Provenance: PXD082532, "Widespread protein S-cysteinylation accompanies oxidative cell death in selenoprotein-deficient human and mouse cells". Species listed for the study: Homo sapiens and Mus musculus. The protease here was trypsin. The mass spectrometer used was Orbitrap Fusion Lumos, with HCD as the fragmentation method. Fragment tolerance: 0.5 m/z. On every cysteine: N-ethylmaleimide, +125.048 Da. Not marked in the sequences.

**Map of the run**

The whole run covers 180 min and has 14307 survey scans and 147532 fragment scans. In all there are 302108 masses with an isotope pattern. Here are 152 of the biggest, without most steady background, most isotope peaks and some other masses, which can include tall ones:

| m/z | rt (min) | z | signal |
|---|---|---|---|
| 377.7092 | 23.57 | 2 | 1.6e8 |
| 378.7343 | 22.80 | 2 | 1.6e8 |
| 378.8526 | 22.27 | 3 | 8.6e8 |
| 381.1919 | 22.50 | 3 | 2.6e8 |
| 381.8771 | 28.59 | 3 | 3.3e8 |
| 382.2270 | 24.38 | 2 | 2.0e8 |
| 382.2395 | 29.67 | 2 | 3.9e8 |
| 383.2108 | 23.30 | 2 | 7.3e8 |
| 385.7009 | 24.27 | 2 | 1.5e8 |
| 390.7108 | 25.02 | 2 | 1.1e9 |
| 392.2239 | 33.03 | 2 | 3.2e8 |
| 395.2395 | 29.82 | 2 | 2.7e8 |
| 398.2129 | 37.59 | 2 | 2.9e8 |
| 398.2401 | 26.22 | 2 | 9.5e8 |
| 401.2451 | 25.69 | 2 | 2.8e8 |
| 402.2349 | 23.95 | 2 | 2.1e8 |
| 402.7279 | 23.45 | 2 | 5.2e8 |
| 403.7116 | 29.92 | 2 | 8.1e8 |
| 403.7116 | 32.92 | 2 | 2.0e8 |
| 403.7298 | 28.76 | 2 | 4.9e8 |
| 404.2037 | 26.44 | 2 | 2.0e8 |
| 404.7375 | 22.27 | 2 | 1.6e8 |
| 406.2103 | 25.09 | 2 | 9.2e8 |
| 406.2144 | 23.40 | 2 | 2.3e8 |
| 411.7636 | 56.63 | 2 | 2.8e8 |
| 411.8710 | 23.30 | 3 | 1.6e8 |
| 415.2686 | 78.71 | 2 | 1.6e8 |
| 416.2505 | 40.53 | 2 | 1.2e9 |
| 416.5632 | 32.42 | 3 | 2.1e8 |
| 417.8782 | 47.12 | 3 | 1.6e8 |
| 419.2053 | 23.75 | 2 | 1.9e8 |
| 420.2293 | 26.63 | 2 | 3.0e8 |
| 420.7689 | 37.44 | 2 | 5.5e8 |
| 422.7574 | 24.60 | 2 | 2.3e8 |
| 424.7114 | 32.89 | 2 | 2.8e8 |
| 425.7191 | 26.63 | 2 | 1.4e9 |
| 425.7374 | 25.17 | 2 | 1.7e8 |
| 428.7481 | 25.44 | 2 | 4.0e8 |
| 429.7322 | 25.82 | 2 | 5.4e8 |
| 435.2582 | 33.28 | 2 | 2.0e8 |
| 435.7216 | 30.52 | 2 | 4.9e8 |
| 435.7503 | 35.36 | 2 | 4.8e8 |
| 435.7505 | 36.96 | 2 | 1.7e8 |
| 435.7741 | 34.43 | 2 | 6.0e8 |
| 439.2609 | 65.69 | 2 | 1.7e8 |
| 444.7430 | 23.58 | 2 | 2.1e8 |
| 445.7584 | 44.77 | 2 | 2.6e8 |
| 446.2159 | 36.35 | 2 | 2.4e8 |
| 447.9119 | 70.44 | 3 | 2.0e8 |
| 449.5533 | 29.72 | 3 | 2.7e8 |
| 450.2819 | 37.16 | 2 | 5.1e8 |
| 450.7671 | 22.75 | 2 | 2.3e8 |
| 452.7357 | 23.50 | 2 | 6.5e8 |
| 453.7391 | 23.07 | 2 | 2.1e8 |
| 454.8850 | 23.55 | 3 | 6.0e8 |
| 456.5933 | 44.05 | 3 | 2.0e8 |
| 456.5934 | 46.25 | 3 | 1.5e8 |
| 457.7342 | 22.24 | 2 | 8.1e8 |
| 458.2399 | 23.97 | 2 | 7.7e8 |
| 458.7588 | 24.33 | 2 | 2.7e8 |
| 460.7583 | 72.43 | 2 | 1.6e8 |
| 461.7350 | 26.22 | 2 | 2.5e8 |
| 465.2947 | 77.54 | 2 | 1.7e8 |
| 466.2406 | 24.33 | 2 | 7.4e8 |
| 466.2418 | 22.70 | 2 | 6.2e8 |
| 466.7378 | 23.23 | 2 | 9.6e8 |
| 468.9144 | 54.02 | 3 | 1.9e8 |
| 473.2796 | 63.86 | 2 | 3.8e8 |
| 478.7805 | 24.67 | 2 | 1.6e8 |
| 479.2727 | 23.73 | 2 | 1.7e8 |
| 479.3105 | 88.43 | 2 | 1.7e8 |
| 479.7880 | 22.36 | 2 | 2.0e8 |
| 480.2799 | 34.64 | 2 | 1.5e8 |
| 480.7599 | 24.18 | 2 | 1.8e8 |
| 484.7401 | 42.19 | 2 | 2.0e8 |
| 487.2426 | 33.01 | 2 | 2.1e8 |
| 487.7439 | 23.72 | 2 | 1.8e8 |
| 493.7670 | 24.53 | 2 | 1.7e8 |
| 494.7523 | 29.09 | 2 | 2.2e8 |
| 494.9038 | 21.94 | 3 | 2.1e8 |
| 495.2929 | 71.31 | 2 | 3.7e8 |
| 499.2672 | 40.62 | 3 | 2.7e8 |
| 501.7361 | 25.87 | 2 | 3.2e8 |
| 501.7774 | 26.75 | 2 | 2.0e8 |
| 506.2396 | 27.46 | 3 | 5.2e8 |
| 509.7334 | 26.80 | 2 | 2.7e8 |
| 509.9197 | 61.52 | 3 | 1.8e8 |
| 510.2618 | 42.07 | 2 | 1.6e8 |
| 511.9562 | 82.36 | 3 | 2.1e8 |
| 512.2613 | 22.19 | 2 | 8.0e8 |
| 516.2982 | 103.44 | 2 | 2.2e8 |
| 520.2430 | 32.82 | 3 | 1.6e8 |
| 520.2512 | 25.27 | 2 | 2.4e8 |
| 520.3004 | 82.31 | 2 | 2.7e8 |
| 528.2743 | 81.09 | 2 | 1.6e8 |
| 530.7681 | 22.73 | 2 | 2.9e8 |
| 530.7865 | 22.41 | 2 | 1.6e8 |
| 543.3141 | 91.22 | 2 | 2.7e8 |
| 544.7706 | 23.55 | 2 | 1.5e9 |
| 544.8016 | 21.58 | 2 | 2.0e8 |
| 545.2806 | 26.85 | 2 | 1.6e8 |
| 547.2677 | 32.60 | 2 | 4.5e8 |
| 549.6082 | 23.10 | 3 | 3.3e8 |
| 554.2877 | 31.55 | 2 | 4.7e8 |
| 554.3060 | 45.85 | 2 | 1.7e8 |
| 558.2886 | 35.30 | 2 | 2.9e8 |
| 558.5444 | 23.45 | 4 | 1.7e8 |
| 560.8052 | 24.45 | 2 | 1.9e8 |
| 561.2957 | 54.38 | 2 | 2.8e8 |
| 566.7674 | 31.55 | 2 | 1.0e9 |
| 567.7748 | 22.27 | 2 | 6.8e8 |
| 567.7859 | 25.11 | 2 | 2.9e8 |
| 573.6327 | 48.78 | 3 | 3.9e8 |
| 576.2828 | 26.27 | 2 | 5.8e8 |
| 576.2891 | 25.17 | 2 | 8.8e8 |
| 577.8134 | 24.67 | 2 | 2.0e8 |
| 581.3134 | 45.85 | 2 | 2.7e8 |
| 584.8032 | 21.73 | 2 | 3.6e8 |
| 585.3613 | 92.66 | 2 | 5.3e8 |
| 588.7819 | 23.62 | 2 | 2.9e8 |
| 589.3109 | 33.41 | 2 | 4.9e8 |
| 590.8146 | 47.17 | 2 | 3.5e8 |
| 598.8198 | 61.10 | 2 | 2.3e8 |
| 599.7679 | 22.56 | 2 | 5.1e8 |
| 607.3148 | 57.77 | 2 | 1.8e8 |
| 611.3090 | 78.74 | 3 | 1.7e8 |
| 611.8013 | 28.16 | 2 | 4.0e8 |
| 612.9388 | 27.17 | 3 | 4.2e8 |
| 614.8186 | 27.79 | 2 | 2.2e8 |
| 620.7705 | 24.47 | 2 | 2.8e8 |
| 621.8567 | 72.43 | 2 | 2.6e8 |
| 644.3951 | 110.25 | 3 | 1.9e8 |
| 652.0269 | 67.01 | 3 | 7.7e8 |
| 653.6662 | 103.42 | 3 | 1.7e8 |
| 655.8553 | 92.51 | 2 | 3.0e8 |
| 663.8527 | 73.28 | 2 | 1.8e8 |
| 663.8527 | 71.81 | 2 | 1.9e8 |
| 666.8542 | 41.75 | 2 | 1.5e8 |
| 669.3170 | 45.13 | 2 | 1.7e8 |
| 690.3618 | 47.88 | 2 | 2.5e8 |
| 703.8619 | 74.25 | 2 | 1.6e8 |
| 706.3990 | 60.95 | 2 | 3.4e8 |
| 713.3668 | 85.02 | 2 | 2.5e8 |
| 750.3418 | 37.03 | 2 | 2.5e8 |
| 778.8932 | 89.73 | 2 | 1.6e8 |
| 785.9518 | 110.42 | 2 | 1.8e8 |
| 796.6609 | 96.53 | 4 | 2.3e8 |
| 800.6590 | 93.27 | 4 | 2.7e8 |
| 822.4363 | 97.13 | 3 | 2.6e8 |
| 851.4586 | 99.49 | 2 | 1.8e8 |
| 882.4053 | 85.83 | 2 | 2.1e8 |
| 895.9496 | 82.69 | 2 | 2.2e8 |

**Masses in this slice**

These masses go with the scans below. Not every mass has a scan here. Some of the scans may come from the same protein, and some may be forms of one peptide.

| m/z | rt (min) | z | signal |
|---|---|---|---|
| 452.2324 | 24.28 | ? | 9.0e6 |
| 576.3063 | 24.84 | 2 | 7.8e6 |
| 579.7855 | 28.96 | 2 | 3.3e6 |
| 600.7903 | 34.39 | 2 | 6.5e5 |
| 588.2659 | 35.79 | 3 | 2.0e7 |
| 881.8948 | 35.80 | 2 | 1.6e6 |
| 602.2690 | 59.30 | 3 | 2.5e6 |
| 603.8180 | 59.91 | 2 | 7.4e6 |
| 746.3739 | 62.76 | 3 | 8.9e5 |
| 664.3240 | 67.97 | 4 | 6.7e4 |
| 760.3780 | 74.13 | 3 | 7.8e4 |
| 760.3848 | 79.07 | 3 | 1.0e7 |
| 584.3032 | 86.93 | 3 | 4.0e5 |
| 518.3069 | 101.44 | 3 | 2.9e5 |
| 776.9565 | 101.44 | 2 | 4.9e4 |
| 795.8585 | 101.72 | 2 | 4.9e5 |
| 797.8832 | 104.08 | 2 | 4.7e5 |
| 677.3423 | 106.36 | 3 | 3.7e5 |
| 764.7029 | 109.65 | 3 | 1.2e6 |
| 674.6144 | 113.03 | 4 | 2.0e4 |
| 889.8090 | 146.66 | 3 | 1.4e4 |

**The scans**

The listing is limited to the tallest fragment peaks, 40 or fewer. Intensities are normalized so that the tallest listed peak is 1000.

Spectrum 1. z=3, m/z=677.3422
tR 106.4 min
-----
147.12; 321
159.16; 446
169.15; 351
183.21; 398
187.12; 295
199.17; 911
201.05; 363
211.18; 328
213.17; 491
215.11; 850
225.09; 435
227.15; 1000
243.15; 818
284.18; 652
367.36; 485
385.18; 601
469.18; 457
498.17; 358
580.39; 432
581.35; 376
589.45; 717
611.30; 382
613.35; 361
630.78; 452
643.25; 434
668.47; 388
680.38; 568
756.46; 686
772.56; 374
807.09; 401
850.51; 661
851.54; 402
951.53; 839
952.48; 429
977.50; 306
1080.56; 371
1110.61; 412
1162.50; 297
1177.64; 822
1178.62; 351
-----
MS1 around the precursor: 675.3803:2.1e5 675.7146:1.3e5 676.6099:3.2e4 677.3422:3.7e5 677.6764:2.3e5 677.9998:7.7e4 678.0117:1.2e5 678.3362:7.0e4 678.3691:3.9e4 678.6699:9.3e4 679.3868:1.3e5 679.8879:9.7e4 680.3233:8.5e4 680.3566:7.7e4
Ions assigned: {"147.12": "y1", "159.16": "immonium W", "183.21": "y3²⁺", "215.11": "a2", "225.09": "b2-H2O", "243.15": "b2", "469.18": "b4", "581.35": "y5", "589.45": "y11²⁺", "680.38": "y6", "850.51": "y8", "851.54": "y8 isotope", "951.53": "y9", "952.48": "y9 isotope", "1080.56": "y10", "1162.50": "b10-H2O", "1177.64": "y11", "1178.62": "y11 isotope"}
Plausible peptides:
  [Acetyl]-LSPEPWTPETGLVTDAFK (likely, 80%)

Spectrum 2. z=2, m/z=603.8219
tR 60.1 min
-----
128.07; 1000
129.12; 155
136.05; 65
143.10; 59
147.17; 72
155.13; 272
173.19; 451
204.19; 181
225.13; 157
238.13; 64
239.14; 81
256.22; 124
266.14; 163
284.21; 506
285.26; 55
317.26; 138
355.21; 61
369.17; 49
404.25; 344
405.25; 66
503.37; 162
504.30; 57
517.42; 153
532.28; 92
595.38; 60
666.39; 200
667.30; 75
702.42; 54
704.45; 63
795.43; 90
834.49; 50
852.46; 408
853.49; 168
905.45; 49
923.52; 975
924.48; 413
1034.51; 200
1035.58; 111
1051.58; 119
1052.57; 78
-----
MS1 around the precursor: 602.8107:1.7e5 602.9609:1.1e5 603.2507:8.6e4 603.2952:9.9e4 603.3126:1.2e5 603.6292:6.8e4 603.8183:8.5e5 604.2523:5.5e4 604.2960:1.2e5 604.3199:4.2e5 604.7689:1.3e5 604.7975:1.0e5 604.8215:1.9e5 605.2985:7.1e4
Ions assigned: {"128.07": "a1", "136.05": "immonium Y", "147.17": "y1", "204.19": "y2", "256.22": "a2", "266.14": "b2-H2O", "284.21": "b2", "317.26": "y3", "355.21": "b3", "404.25": "y4", "405.25": "y4 isotope", "503.37": "y5", "504.30": "y5 isotope", "517.42": "y10-H2O²⁺", "666.39": "y6", "667.30": "y6 isotope", "704.45": "b6", "795.43": "y7", "834.49": "y8-H2O", "852.46": "y8", "853.49": "y8 isotope", "905.45": "y9-H2O", "923.52": "y9", "924.48": "y9 isotope", "1034.51": "y10-NH3", "1035.58": "y10-NH3 isotope", "1051.58": "y10", "1052.57": "y10 isotope"}
Plausible peptides:
  [Acetyl]-LQAGEYVSLGK (probable, 85%)

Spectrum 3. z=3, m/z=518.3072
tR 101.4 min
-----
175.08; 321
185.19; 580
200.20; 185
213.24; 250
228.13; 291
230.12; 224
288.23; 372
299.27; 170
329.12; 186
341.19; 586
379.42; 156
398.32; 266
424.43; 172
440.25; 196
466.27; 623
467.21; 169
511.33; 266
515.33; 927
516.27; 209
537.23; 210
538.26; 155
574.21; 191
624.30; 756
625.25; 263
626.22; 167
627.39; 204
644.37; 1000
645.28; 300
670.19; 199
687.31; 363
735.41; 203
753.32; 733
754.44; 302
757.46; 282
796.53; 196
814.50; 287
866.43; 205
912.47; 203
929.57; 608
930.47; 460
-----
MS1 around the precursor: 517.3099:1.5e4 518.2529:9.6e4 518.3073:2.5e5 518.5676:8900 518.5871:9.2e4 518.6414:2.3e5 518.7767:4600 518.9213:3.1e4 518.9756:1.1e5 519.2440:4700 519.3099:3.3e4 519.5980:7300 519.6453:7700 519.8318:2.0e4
Ions assigned: {"175.08": "y1", "185.19": "a2", "213.24": "b2", "288.23": "y2", "341.19": "b3", "379.42": "y6²⁺", "440.25": "b4", "511.33": "b5", "515.33": "y4", "516.27": "y4 isotope", "624.30": "b6 or b12-H2O²⁺", "627.39": "y5-NH3", "644.37": "y5", "645.28": "y5 isotope", "757.46": "y6", "796.53": "b8", "814.50": "y7", "912.47": "y8-NH3", "929.57": "y8", "930.47": "y8 isotope"}
Plausible peptides:
  IVQVALN[Deamidated]GLENILR (probable, 90%)

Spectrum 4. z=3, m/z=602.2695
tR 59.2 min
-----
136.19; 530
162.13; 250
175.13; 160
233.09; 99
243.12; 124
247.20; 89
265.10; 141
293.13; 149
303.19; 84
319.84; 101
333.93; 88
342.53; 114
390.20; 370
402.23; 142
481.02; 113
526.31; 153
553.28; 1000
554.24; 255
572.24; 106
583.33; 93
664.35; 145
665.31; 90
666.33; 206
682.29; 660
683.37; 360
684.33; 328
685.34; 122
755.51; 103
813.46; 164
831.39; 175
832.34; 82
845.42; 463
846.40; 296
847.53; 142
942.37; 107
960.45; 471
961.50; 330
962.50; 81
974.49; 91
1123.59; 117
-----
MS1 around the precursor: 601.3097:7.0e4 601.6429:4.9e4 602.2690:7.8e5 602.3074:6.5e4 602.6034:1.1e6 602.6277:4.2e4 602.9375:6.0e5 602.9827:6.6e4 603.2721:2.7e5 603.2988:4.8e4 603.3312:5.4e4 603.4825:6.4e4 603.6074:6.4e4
Ions assigned: {"136.19": "immonium Y", "162.13": "a1", "175.13": "y1", "233.09": "a2", "243.12": "b2-H2O", "303.19": "y2", "390.20": "y3", "481.02": "b8²⁺", "526.31": "b4", "553.28": "y4", "554.24": "y4 isotope", "583.33": "b5", "664.35": "y5-H2O", "666.33": "b6-H2O", "682.29": "y5", "683.37": "y5 isotope", "831.39": "b7", "832.34": "b7 isotope", "845.42": "y6", "846.40": "y6 isotope", "960.45": "b8", "961.50": "b8 isotope", "974.49": "y7", "1123.59": "b9"}
Plausible peptides:
  [Acetyl]-FAQHGTFEYEYSQR (possible, 60%)

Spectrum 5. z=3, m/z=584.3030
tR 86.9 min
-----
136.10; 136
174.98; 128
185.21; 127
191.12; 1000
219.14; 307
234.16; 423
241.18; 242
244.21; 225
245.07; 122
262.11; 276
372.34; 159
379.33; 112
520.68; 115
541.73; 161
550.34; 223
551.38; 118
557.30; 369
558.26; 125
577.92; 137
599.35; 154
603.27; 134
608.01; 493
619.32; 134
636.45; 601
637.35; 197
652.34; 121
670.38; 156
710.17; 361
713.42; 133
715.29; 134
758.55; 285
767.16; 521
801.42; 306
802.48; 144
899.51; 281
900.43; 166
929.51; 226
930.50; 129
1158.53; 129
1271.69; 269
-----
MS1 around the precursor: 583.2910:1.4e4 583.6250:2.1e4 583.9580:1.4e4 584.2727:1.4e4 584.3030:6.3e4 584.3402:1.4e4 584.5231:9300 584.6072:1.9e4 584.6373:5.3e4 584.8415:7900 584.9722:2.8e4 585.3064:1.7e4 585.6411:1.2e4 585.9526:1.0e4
Ions assigned: {"191.12": "a2", "219.14": "b2", "244.21": "y2", "372.34": "y3", "550.34": "y10²⁺", "557.30": "y5", "558.26": "y5 isotope", "608.01": "y11²⁺", "636.45": "y12²⁺", "652.34": "b6", "670.38": "y6", "710.17": "y13²⁺", "767.16": "y14²⁺", "801.42": "y7", "802.48": "y7 isotope", "929.51": "y8", "930.50": "y8 isotope", "1271.69": "y12"}
Plausible peptides:
  AFNFGN[Deamidated]GLQMLGQKPK (confident, 99%)

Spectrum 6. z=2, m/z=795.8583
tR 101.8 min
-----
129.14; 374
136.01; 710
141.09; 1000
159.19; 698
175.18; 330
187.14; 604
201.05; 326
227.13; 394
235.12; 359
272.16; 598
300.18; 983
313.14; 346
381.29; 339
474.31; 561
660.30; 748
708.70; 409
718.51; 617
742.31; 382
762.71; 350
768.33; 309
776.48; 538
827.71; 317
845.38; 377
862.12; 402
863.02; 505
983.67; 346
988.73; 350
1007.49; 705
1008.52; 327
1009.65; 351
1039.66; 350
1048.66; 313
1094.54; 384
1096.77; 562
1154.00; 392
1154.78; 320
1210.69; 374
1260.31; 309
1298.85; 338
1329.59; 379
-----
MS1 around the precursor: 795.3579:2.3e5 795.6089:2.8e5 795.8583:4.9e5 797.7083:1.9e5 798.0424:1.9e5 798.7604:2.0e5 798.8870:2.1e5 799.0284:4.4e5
Ions assigned: nothing assigned
Plausible peptides: unidentified

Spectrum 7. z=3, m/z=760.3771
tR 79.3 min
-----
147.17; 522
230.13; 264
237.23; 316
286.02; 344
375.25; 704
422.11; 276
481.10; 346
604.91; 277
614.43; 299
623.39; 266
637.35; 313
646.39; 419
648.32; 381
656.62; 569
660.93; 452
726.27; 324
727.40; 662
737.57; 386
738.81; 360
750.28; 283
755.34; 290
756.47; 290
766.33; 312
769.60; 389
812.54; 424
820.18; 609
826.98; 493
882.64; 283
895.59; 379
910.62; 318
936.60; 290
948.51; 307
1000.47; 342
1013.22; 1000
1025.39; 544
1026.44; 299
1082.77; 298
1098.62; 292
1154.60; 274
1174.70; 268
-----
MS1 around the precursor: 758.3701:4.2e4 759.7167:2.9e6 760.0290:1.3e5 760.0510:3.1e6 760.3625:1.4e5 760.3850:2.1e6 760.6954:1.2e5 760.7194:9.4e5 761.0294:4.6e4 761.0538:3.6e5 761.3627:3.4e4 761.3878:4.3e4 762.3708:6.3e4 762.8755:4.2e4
Ions assigned: {"147.17": "y1", "375.25": "y3", "637.35": "y5", "755.34": "b6", "766.33": "y6", "812.54": "y13²⁺", "895.59": "y7"}
Plausible peptides:
  [Acetyl]-KKVEEVLEEEEEEYVVEK (unlikely, 20%)
  K[Acetyl]KVEEVLEEEEEEYVVEK (unlikely, 10%)
  KK[Acetyl]VEEVLEEEEEEYVVEK (unlikely, 5%)

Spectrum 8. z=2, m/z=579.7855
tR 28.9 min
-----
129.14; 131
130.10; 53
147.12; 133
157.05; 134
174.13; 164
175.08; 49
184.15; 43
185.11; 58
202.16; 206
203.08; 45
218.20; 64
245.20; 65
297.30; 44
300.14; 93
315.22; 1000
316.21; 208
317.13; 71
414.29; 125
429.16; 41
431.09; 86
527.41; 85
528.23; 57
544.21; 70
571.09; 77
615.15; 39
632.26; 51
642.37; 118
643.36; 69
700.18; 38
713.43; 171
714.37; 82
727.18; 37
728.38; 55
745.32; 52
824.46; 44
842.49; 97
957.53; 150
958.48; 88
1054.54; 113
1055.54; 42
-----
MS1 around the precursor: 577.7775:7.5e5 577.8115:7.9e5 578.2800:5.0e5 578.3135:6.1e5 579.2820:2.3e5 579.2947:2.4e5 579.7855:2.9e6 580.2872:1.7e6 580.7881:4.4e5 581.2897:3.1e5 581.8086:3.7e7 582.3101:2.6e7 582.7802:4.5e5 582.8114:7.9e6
Ions assigned: {"129.14": "y1-H2O", "147.12": "y1", "174.13": "a2", "184.15": "b2-H2O", "185.11": "b2-NH3", "202.16": "b2", "218.20": "y2", "297.30": "y3-H2O", "300.14": "b3-NH3", "315.22": "y3", "317.13": "b3", "414.29": "y4", "429.16": "b4-NH3", "527.41": "y5", "615.15": "b6-NH3", "632.26": "b6", "642.37": "y6", "713.43": "y7", "714.37": "y7 isotope", "727.18": "b7-H2O", "728.38": "b7-NH3", "745.32": "b7", "824.46": "y8-H2O", "842.49": "y8", "957.53": "y9", "958.48": "y9 isotope"}
Plausible peptides:
  NSDEADLVPAK (confident, 99%)

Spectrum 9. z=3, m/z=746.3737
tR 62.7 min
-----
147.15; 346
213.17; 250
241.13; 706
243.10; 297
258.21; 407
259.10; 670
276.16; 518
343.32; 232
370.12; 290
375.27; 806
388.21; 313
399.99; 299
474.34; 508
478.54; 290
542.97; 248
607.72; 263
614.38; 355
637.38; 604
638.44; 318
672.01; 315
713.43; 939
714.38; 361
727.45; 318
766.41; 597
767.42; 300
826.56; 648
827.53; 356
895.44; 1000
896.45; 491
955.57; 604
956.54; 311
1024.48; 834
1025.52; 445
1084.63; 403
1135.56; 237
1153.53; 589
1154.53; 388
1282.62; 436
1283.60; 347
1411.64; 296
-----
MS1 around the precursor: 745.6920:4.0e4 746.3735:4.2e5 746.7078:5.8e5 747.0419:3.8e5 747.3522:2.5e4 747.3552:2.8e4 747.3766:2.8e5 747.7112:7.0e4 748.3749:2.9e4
Ions assigned: {"147.15": "y1", "243.10": "b4²⁺", "276.16": "y2", "375.27": "y3", "474.34": "y4", "478.54": "b8²⁺", "542.97": "b9²⁺", "607.72": "b10²⁺", "614.38": "b5", "637.38": "y5", "638.44": "y5 isotope", "672.01": "b11²⁺", "713.43": "b6", "714.38": "b6 isotope", "727.45": "b12-H2O²⁺", "766.41": "y6", "767.42": "y6 isotope", "826.56": "b7", "827.53": "b7 isotope", "895.44": "y7", "896.45": "y7 isotope", "955.57": "b8", "956.54": "b8 isotope", "1024.48": "y8", "1025.52": "y8 isotope", "1084.63": "b9", "1135.56": "y9-H2O", "1153.53": "y9", "1154.53": "y9 isotope", "1282.62": "y10", "1283.60": "y10 isotope", "1411.64": "y11"}
Plausible peptides:
  KKVEEVLEEEEEEYVVEK (confident, 99%)

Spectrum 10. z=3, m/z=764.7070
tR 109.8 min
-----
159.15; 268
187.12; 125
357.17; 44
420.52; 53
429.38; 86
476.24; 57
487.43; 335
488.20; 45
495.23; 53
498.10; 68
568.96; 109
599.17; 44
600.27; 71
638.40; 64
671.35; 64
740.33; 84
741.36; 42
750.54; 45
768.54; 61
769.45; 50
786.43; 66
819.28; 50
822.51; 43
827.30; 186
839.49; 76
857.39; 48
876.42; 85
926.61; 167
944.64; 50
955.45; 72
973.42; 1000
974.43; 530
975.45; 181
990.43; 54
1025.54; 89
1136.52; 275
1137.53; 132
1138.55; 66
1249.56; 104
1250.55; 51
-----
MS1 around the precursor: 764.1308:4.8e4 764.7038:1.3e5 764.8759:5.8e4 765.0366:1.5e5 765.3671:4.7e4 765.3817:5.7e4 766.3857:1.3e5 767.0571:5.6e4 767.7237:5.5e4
Ions assigned: {"159.15": "a2", "187.12": "b2", "357.17": "y3-H2O", "429.38": "b9²⁺", "476.24": "y4", "487.43": "y8²⁺", "568.96": "y9²⁺", "768.54": "b8-H2O", "786.43": "b8", "819.28": "y6", "857.39": "b9", "876.42": "y7", "955.45": "y8-H2O", "973.42": "y8", "974.43": "y8 isotope", "1025.54": "b11-H2O", "1136.52": "y9", "1137.53": "y9 isotope", "1249.56": "y10", "1250.55": "y10 isotope"}
Plausible peptides:
  SVNSLDGLASVLYPGCDTLDK (likely, 80%)
  SINSVDGLASVLYPGCDTLDK (unlikely, 20%)

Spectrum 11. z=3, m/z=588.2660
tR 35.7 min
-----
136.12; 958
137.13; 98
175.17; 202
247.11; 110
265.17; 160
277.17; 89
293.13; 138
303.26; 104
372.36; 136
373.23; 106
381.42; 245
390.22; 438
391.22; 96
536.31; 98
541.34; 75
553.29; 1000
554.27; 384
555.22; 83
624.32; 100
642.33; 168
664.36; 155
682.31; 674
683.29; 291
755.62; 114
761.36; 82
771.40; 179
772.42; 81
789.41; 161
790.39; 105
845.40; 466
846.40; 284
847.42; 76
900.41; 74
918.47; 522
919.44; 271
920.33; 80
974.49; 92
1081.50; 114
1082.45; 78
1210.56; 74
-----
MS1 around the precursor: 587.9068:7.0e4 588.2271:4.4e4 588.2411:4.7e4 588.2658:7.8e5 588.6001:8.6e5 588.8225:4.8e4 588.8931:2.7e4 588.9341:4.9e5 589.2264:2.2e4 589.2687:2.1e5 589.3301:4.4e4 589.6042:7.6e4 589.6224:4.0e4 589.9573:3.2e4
Ions assigned: {"136.12": "immonium Y", "175.17": "y1", "277.17": "y4²⁺", "303.26": "y2", "390.22": "y3", "391.22": "y3 isotope", "536.31": "y4-NH3", "553.29": "y4", "554.27": "y4 isotope", "624.32": "b6-H2O", "642.33": "b6", "664.36": "y5-H2O", "682.31": "y5", "683.29": "y5 isotope", "771.40": "b7-H2O", "772.42": "b7-H2O isotope", "789.41": "b7", "790.39": "b7 isotope", "845.40": "y6", "846.40": "y6 isotope", "900.41": "b8-H2O", "918.47": "b8", "919.44": "b8 isotope", "974.49": "y7", "1081.50": "b9", "1082.45": "b9 isotope", "1210.56": "b10"}
Plausible peptides:
  FAQHGTFEYEYSQR (confident, 99%)

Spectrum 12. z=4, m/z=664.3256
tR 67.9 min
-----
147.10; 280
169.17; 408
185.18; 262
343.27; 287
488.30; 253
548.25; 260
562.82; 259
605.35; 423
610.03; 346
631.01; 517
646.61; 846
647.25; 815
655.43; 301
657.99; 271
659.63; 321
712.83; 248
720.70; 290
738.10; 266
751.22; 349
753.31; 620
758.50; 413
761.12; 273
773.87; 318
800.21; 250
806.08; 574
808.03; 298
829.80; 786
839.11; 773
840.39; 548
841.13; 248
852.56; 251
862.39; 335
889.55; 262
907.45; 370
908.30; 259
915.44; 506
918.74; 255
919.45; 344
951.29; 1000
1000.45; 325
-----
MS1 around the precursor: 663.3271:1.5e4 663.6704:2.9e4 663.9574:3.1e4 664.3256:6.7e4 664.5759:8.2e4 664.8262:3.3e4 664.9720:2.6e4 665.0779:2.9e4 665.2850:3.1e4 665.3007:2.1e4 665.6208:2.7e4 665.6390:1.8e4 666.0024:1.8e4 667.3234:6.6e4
Ions assigned: {"169.17": "b2", "605.35": "y5", "655.43": "b7", "753.31": "y12²⁺", "806.08": "y21³⁺", "829.80": "y22³⁺", "839.11": "y14²⁺", "907.45": "y15²⁺", "951.29": "y16²⁺", "1000.45": "y17²⁺"}
Plausible peptides:
  APAGMQVVSHGDERPAWLM[Oxidation]SETLR (probable, 90%)

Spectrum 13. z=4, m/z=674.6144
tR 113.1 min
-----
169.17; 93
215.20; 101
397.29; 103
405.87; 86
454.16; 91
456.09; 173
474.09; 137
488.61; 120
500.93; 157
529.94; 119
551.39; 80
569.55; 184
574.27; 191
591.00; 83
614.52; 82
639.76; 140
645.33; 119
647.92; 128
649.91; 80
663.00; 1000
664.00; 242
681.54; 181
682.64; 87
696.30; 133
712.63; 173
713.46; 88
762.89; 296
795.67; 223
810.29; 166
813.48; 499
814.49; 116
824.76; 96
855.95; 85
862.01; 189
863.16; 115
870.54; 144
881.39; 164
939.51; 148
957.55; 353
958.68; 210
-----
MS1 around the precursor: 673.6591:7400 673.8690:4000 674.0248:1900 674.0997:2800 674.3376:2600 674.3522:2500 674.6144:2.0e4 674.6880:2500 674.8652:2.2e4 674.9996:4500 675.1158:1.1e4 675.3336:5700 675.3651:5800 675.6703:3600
Ions assigned: {"405.87": "b7²⁺", "645.33": "b6-H2O", "663.00": "y11²⁺", "712.63": "y12²⁺", "762.89": "y13²⁺", "810.29": "b7", "813.48": "y14²⁺", "881.39": "y8", "957.55": "b8", "958.68": "b8 isotope"}
Plausible peptides:
  HPVDTLFFLTTVWTRPGPEVLNR (probable, 90%)

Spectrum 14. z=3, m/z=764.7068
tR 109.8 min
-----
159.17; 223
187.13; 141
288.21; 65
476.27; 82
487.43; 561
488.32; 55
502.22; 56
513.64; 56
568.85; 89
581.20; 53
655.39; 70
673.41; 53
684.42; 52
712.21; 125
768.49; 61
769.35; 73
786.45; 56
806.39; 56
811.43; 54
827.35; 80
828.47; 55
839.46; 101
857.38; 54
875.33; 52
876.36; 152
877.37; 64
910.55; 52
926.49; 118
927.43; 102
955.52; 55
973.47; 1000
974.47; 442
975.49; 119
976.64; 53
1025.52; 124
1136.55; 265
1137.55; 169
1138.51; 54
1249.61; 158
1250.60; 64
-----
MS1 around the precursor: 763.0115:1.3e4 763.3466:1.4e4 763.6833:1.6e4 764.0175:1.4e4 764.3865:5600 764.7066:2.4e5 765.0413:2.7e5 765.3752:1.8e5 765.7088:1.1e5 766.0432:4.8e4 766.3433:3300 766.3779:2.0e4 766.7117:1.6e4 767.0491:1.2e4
Ions assigned: {"159.17": "a2", "187.13": "b2", "476.27": "y4", "487.43": "y8²⁺", "568.85": "y9²⁺", "655.39": "b7-H2O", "673.41": "b7", "768.49": "b8-H2O", "769.35": "b8-NH3", "786.45": "b8", "857.38": "b9", "876.36": "y7", "877.37": "y7 isotope", "926.49": "b10-H2O", "955.52": "y8-H2O", "973.47": "y8", "974.47": "y8 isotope", "1025.52": "b11-H2O", "1136.55": "y9", "1137.55": "y9 isotope", "1249.61": "y10", "1250.60": "y10 isotope"}
Plausible peptides:
  SVNSLDGLASVLYPGCDTLDK (likely, 70%)
  SINSVDGLASVLYPGCDTLDK (unlikely, 15%)

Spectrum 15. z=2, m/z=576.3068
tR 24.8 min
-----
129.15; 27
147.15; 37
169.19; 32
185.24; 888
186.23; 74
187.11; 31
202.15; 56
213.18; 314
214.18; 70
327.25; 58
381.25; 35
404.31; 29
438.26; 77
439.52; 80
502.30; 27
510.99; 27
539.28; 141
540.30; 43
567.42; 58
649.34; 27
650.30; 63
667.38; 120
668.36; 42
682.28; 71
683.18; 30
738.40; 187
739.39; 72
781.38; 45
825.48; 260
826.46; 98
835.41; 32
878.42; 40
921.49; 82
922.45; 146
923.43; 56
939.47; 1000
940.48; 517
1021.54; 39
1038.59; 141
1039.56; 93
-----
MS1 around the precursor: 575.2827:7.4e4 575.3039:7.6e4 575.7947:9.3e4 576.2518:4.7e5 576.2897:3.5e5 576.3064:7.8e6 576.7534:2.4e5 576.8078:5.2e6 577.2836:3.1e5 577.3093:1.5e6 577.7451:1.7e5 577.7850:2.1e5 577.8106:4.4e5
Ions assigned: {"129.15": "y1-H2O", "147.15": "y1", "185.24": "a2", "213.18": "b2", "327.25": "b3", "381.25": "y3", "438.26": "y4", "539.28": "y5", "540.30": "y5 isotope", "567.42": "p-H2O²⁺", "649.34": "y6-H2O", "650.30": "y6-NH3", "667.38": "y6", "668.36": "y6 isotope", "738.40": "y7", "739.39": "y7 isotope", "825.48": "y8", "826.46": "y8 isotope", "921.49": "y9-H2O", "922.45": "y9-NH3", "923.43": "y9-NH3 isotope", "939.47": "y9", "940.48": "y9 isotope", "1021.54": "y10-NH3", "1038.59": "y10", "1039.56": "y10 isotope"}
Plausible peptides:
  IVNSAQTGSFK (confident, 99%)

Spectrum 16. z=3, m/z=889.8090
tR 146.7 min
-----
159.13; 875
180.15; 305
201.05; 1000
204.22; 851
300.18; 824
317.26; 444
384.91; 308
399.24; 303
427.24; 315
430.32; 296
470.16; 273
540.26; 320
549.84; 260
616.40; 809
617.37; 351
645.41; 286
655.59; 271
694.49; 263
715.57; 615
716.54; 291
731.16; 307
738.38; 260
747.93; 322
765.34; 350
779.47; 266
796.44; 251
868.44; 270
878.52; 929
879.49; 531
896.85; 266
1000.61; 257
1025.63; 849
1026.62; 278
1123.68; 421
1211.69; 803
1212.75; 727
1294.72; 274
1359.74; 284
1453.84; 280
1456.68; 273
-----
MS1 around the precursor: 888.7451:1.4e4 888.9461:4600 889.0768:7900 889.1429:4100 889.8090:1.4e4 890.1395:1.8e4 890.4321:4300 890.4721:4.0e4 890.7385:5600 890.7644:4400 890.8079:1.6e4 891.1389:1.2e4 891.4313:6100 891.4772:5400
Ions assigned: {"159.13": "immonium W", "201.05": "b2", "204.22": "y2", "300.18": "b3", "317.26": "y3", "430.32": "y4", "616.40": "y6", "617.37": "y6 isotope", "655.59": "b13²⁺", "715.57": "y7", "716.54": "y7 isotope", "779.47": "b8-NH3", "796.44": "b8", "878.52": "y8", "879.49": "y8 isotope", "1025.63": "y9", "1211.69": "y10", "1212.75": "y10 isotope", "1453.84": "y12-H2O", "1456.68": "b14"}
Plausible peptides:
  EAVLNGLVATEVLM[Oxidation]WFYVGEIIGK (probable, 90%)

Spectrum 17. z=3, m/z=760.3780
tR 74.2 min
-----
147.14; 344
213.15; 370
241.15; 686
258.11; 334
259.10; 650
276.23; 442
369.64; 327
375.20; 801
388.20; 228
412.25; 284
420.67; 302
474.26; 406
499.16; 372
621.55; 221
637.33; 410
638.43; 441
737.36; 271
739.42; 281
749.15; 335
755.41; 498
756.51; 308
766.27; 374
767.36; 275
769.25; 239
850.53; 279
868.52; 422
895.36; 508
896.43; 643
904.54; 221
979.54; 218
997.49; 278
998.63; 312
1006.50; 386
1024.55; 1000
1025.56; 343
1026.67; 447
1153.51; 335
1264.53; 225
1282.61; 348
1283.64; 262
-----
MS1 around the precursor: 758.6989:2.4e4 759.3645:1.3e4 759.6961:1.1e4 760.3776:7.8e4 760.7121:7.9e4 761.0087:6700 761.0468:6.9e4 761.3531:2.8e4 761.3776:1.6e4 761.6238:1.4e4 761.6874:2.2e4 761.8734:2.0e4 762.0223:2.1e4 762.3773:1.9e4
Against scan 9, the neutral mass is about 42.01 Da heavier. The peaks in common include scan 9's y3, y4, y5, y6, y7, y8, y9 and y10. Shifted by that mass: scan 9's b6 to 755.41, b7 to 868.52, b8 to 997.49.
Ions assigned: {"147.14": "y1", "276.23": "y2", "375.20": "y3", "474.26": "y4", "637.33": "y5", "737.36": "b6-H2O", "755.41": "b6", "756.51": "b6 isotope", "766.27": "y6", "850.53": "b7-H2O", "868.52": "b7", "895.36": "y7", "979.54": "b8-H2O", "997.49": "b8", "1024.55": "y8", "1025.56": "y8 isotope", "1153.51": "y9", "1264.53": "y10-H2O", "1282.61": "y10", "1283.64": "y10 isotope"}
Plausible peptides:
  [Acetyl]-KKVEEVLEEEEEEYVVEK (likely, 70%)
  KK[Acetyl]VEEVLEEEEEEYVVEK (unlikely, 15%)

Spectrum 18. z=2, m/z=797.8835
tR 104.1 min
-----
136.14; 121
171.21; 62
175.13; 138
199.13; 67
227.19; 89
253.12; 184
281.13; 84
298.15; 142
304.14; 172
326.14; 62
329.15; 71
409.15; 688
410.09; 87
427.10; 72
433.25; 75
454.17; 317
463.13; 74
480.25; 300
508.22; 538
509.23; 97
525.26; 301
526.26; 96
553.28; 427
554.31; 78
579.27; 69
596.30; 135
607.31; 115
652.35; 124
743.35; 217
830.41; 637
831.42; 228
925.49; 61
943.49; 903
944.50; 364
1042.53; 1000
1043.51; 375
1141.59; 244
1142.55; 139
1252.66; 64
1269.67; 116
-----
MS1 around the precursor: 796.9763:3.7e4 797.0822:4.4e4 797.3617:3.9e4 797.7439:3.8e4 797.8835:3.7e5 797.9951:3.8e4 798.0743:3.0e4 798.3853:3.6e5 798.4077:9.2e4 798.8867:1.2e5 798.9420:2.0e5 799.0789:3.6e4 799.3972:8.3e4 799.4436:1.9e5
Ions assigned: {"136.14": "immonium Y", "175.13": "y1", "298.15": "a2", "304.14": "y2", "326.14": "b2", "433.25": "y3", "454.17": "b3", "463.13": "y7-H2O²⁺", "525.26": "a4", "553.28": "b4", "554.31": "b4 isotope", "579.27": "y4-NH3", "596.30": "y4", "652.35": "b5", "743.35": "y5", "830.41": "y6", "831.42": "y6 isotope", "925.49": "y7-H2O", "943.49": "y7", "944.50": "y7 isotope", "1042.53": "y8", "1043.51": "y8 isotope", "1141.59": "y9", "1142.55": "y9 isotope", "1252.66": "y10-NH3", "1269.67": "y10"}
Plausible peptides:
  CPQVVISFYEER (confident, 99%)

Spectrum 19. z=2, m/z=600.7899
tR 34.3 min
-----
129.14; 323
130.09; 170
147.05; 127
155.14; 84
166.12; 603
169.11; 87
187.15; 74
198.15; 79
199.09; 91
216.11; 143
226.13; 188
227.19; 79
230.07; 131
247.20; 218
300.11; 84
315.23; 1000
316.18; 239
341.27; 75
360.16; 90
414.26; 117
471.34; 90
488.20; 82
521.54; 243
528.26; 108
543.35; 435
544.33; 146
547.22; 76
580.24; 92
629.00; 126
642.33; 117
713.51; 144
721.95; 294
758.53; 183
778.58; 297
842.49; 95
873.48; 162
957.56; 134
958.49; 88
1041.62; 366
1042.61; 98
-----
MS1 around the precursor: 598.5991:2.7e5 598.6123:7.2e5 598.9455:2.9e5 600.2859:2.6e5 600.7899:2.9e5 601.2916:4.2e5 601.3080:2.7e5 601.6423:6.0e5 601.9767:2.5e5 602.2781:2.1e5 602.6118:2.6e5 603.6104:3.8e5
Against scan 8, this peptide measures about 42.01 Da heavier. The peaks in common include scan 8's y1, y3, y4, y6, y7, y8 and y9.
Ions assigned: {"129.14": "a1 or y1-H2O", "147.05": "y1", "216.11": "a2", "226.13": "b2-H2O", "315.23": "y3", "341.27": "b3-H2O", "414.26": "y4", "488.20": "b4", "642.33": "y6", "713.51": "y7", "842.49": "y8", "957.56": "y9", "958.49": "y9 isotope"}
Plausible peptides:
  [Acetyl]-NSDEADLVPAK (likely, 65%)

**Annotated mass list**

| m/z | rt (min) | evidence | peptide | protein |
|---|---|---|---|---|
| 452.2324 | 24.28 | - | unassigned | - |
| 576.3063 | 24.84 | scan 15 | IVNSAQTGSFK | ATP5MG |
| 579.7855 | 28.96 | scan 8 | NSDEADLVPAK | CBX1 |
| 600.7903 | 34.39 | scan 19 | [Acetyl]-NSDEADLVPAK (uncertain) | CBX1, if the peptide is right |
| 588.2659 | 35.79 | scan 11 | FAQHGTFEYEYSQR | SFPQ |
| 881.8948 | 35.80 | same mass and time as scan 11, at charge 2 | FAQHGTFEYEYSQR | SFPQ |
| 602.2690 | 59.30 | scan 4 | [Acetyl]-FAQHGTFEYEYSQR (uncertain) | SFPQ, if the peptide is right |
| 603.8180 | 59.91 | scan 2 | [Acetyl]-LQAGEYVSLGK | ACSL3 (or a close relative) |
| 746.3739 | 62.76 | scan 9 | KKVEEVLEEEEEEYVVEK | CBX1 |
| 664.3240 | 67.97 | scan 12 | APAGMQVVSHGDERPAWLM[Oxidation]SETLR | CHPF2 |
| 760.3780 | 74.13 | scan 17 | [Acetyl]-KKVEEVLEEEEEEYVVEK (site uncertain) | CBX1 |
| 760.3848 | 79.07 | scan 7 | [Acetyl]-KKVEEVLEEEEEEYVVEK (only a guess) | CBX1, if the peptide is right |
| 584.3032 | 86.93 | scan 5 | AFNFGN[Deamidated]GLQMLGQKPK | ACSL3 |
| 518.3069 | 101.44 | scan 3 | IVQVALN[Deamidated]GLENILR | KPNA1 (or a close relative) |
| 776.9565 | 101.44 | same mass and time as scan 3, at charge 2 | IVQVALN[Deamidated]GLENILR | KPNA1 (or a close relative) |
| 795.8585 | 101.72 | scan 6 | unassigned | - |
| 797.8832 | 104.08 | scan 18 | CPQVVISFYEER | CBX1 |
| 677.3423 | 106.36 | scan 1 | [Acetyl]-LSPEPWTPETGLVTDAFK (uncertain) | ACSL3 (or a close relative), if the peptide is right |
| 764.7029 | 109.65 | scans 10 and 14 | SVNSLDGLASVLYPGCDTLDK (uncertain) | ACSL3, if the peptide is right |
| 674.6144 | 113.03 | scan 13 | HPVDTLFFLTTVWTRPGPEVLNR | CHPF2 |
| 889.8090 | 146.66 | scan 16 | EAVLNGLVATEVLM[Oxidation]WFYVGEIIGK | ATP5MG |

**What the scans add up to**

- Scans 2 and 5: 2 peptides of Fatty acid CoA ligase Acsl3 (ACSL3, O95573, Homo sapiens). These scans cover residues 144-159 and 586-596 of its 720 residues. 1 of the peptides could also come from a close relative. Scans 1, 10 and 14 may belong here too.
- Scans 8, 9, 17 and 18: 3 peptides of Chromobox protein homolog 1 (CBX1, P83916, Homo sapiens). These scans cover residues 8-25, 140-150 and 156-167 of its 185 residues. Scans 7 and 19 may belong here too.
- Scans 12 and 13: 2 peptides of Chondroitin sulfate glucuronyltransferase (CHPF2, Q9P2E5, Homo sapiens). These scans cover residues 142-165 and 584-606 of its 772 residues.
- Scans 15 and 16: 2 peptides of ATP synthase F(0) complex subunit g, mitochondrial (ATP5MG, O75964, Homo sapiens). These scans cover residues 56-66 and 72-95 of its 103 residues.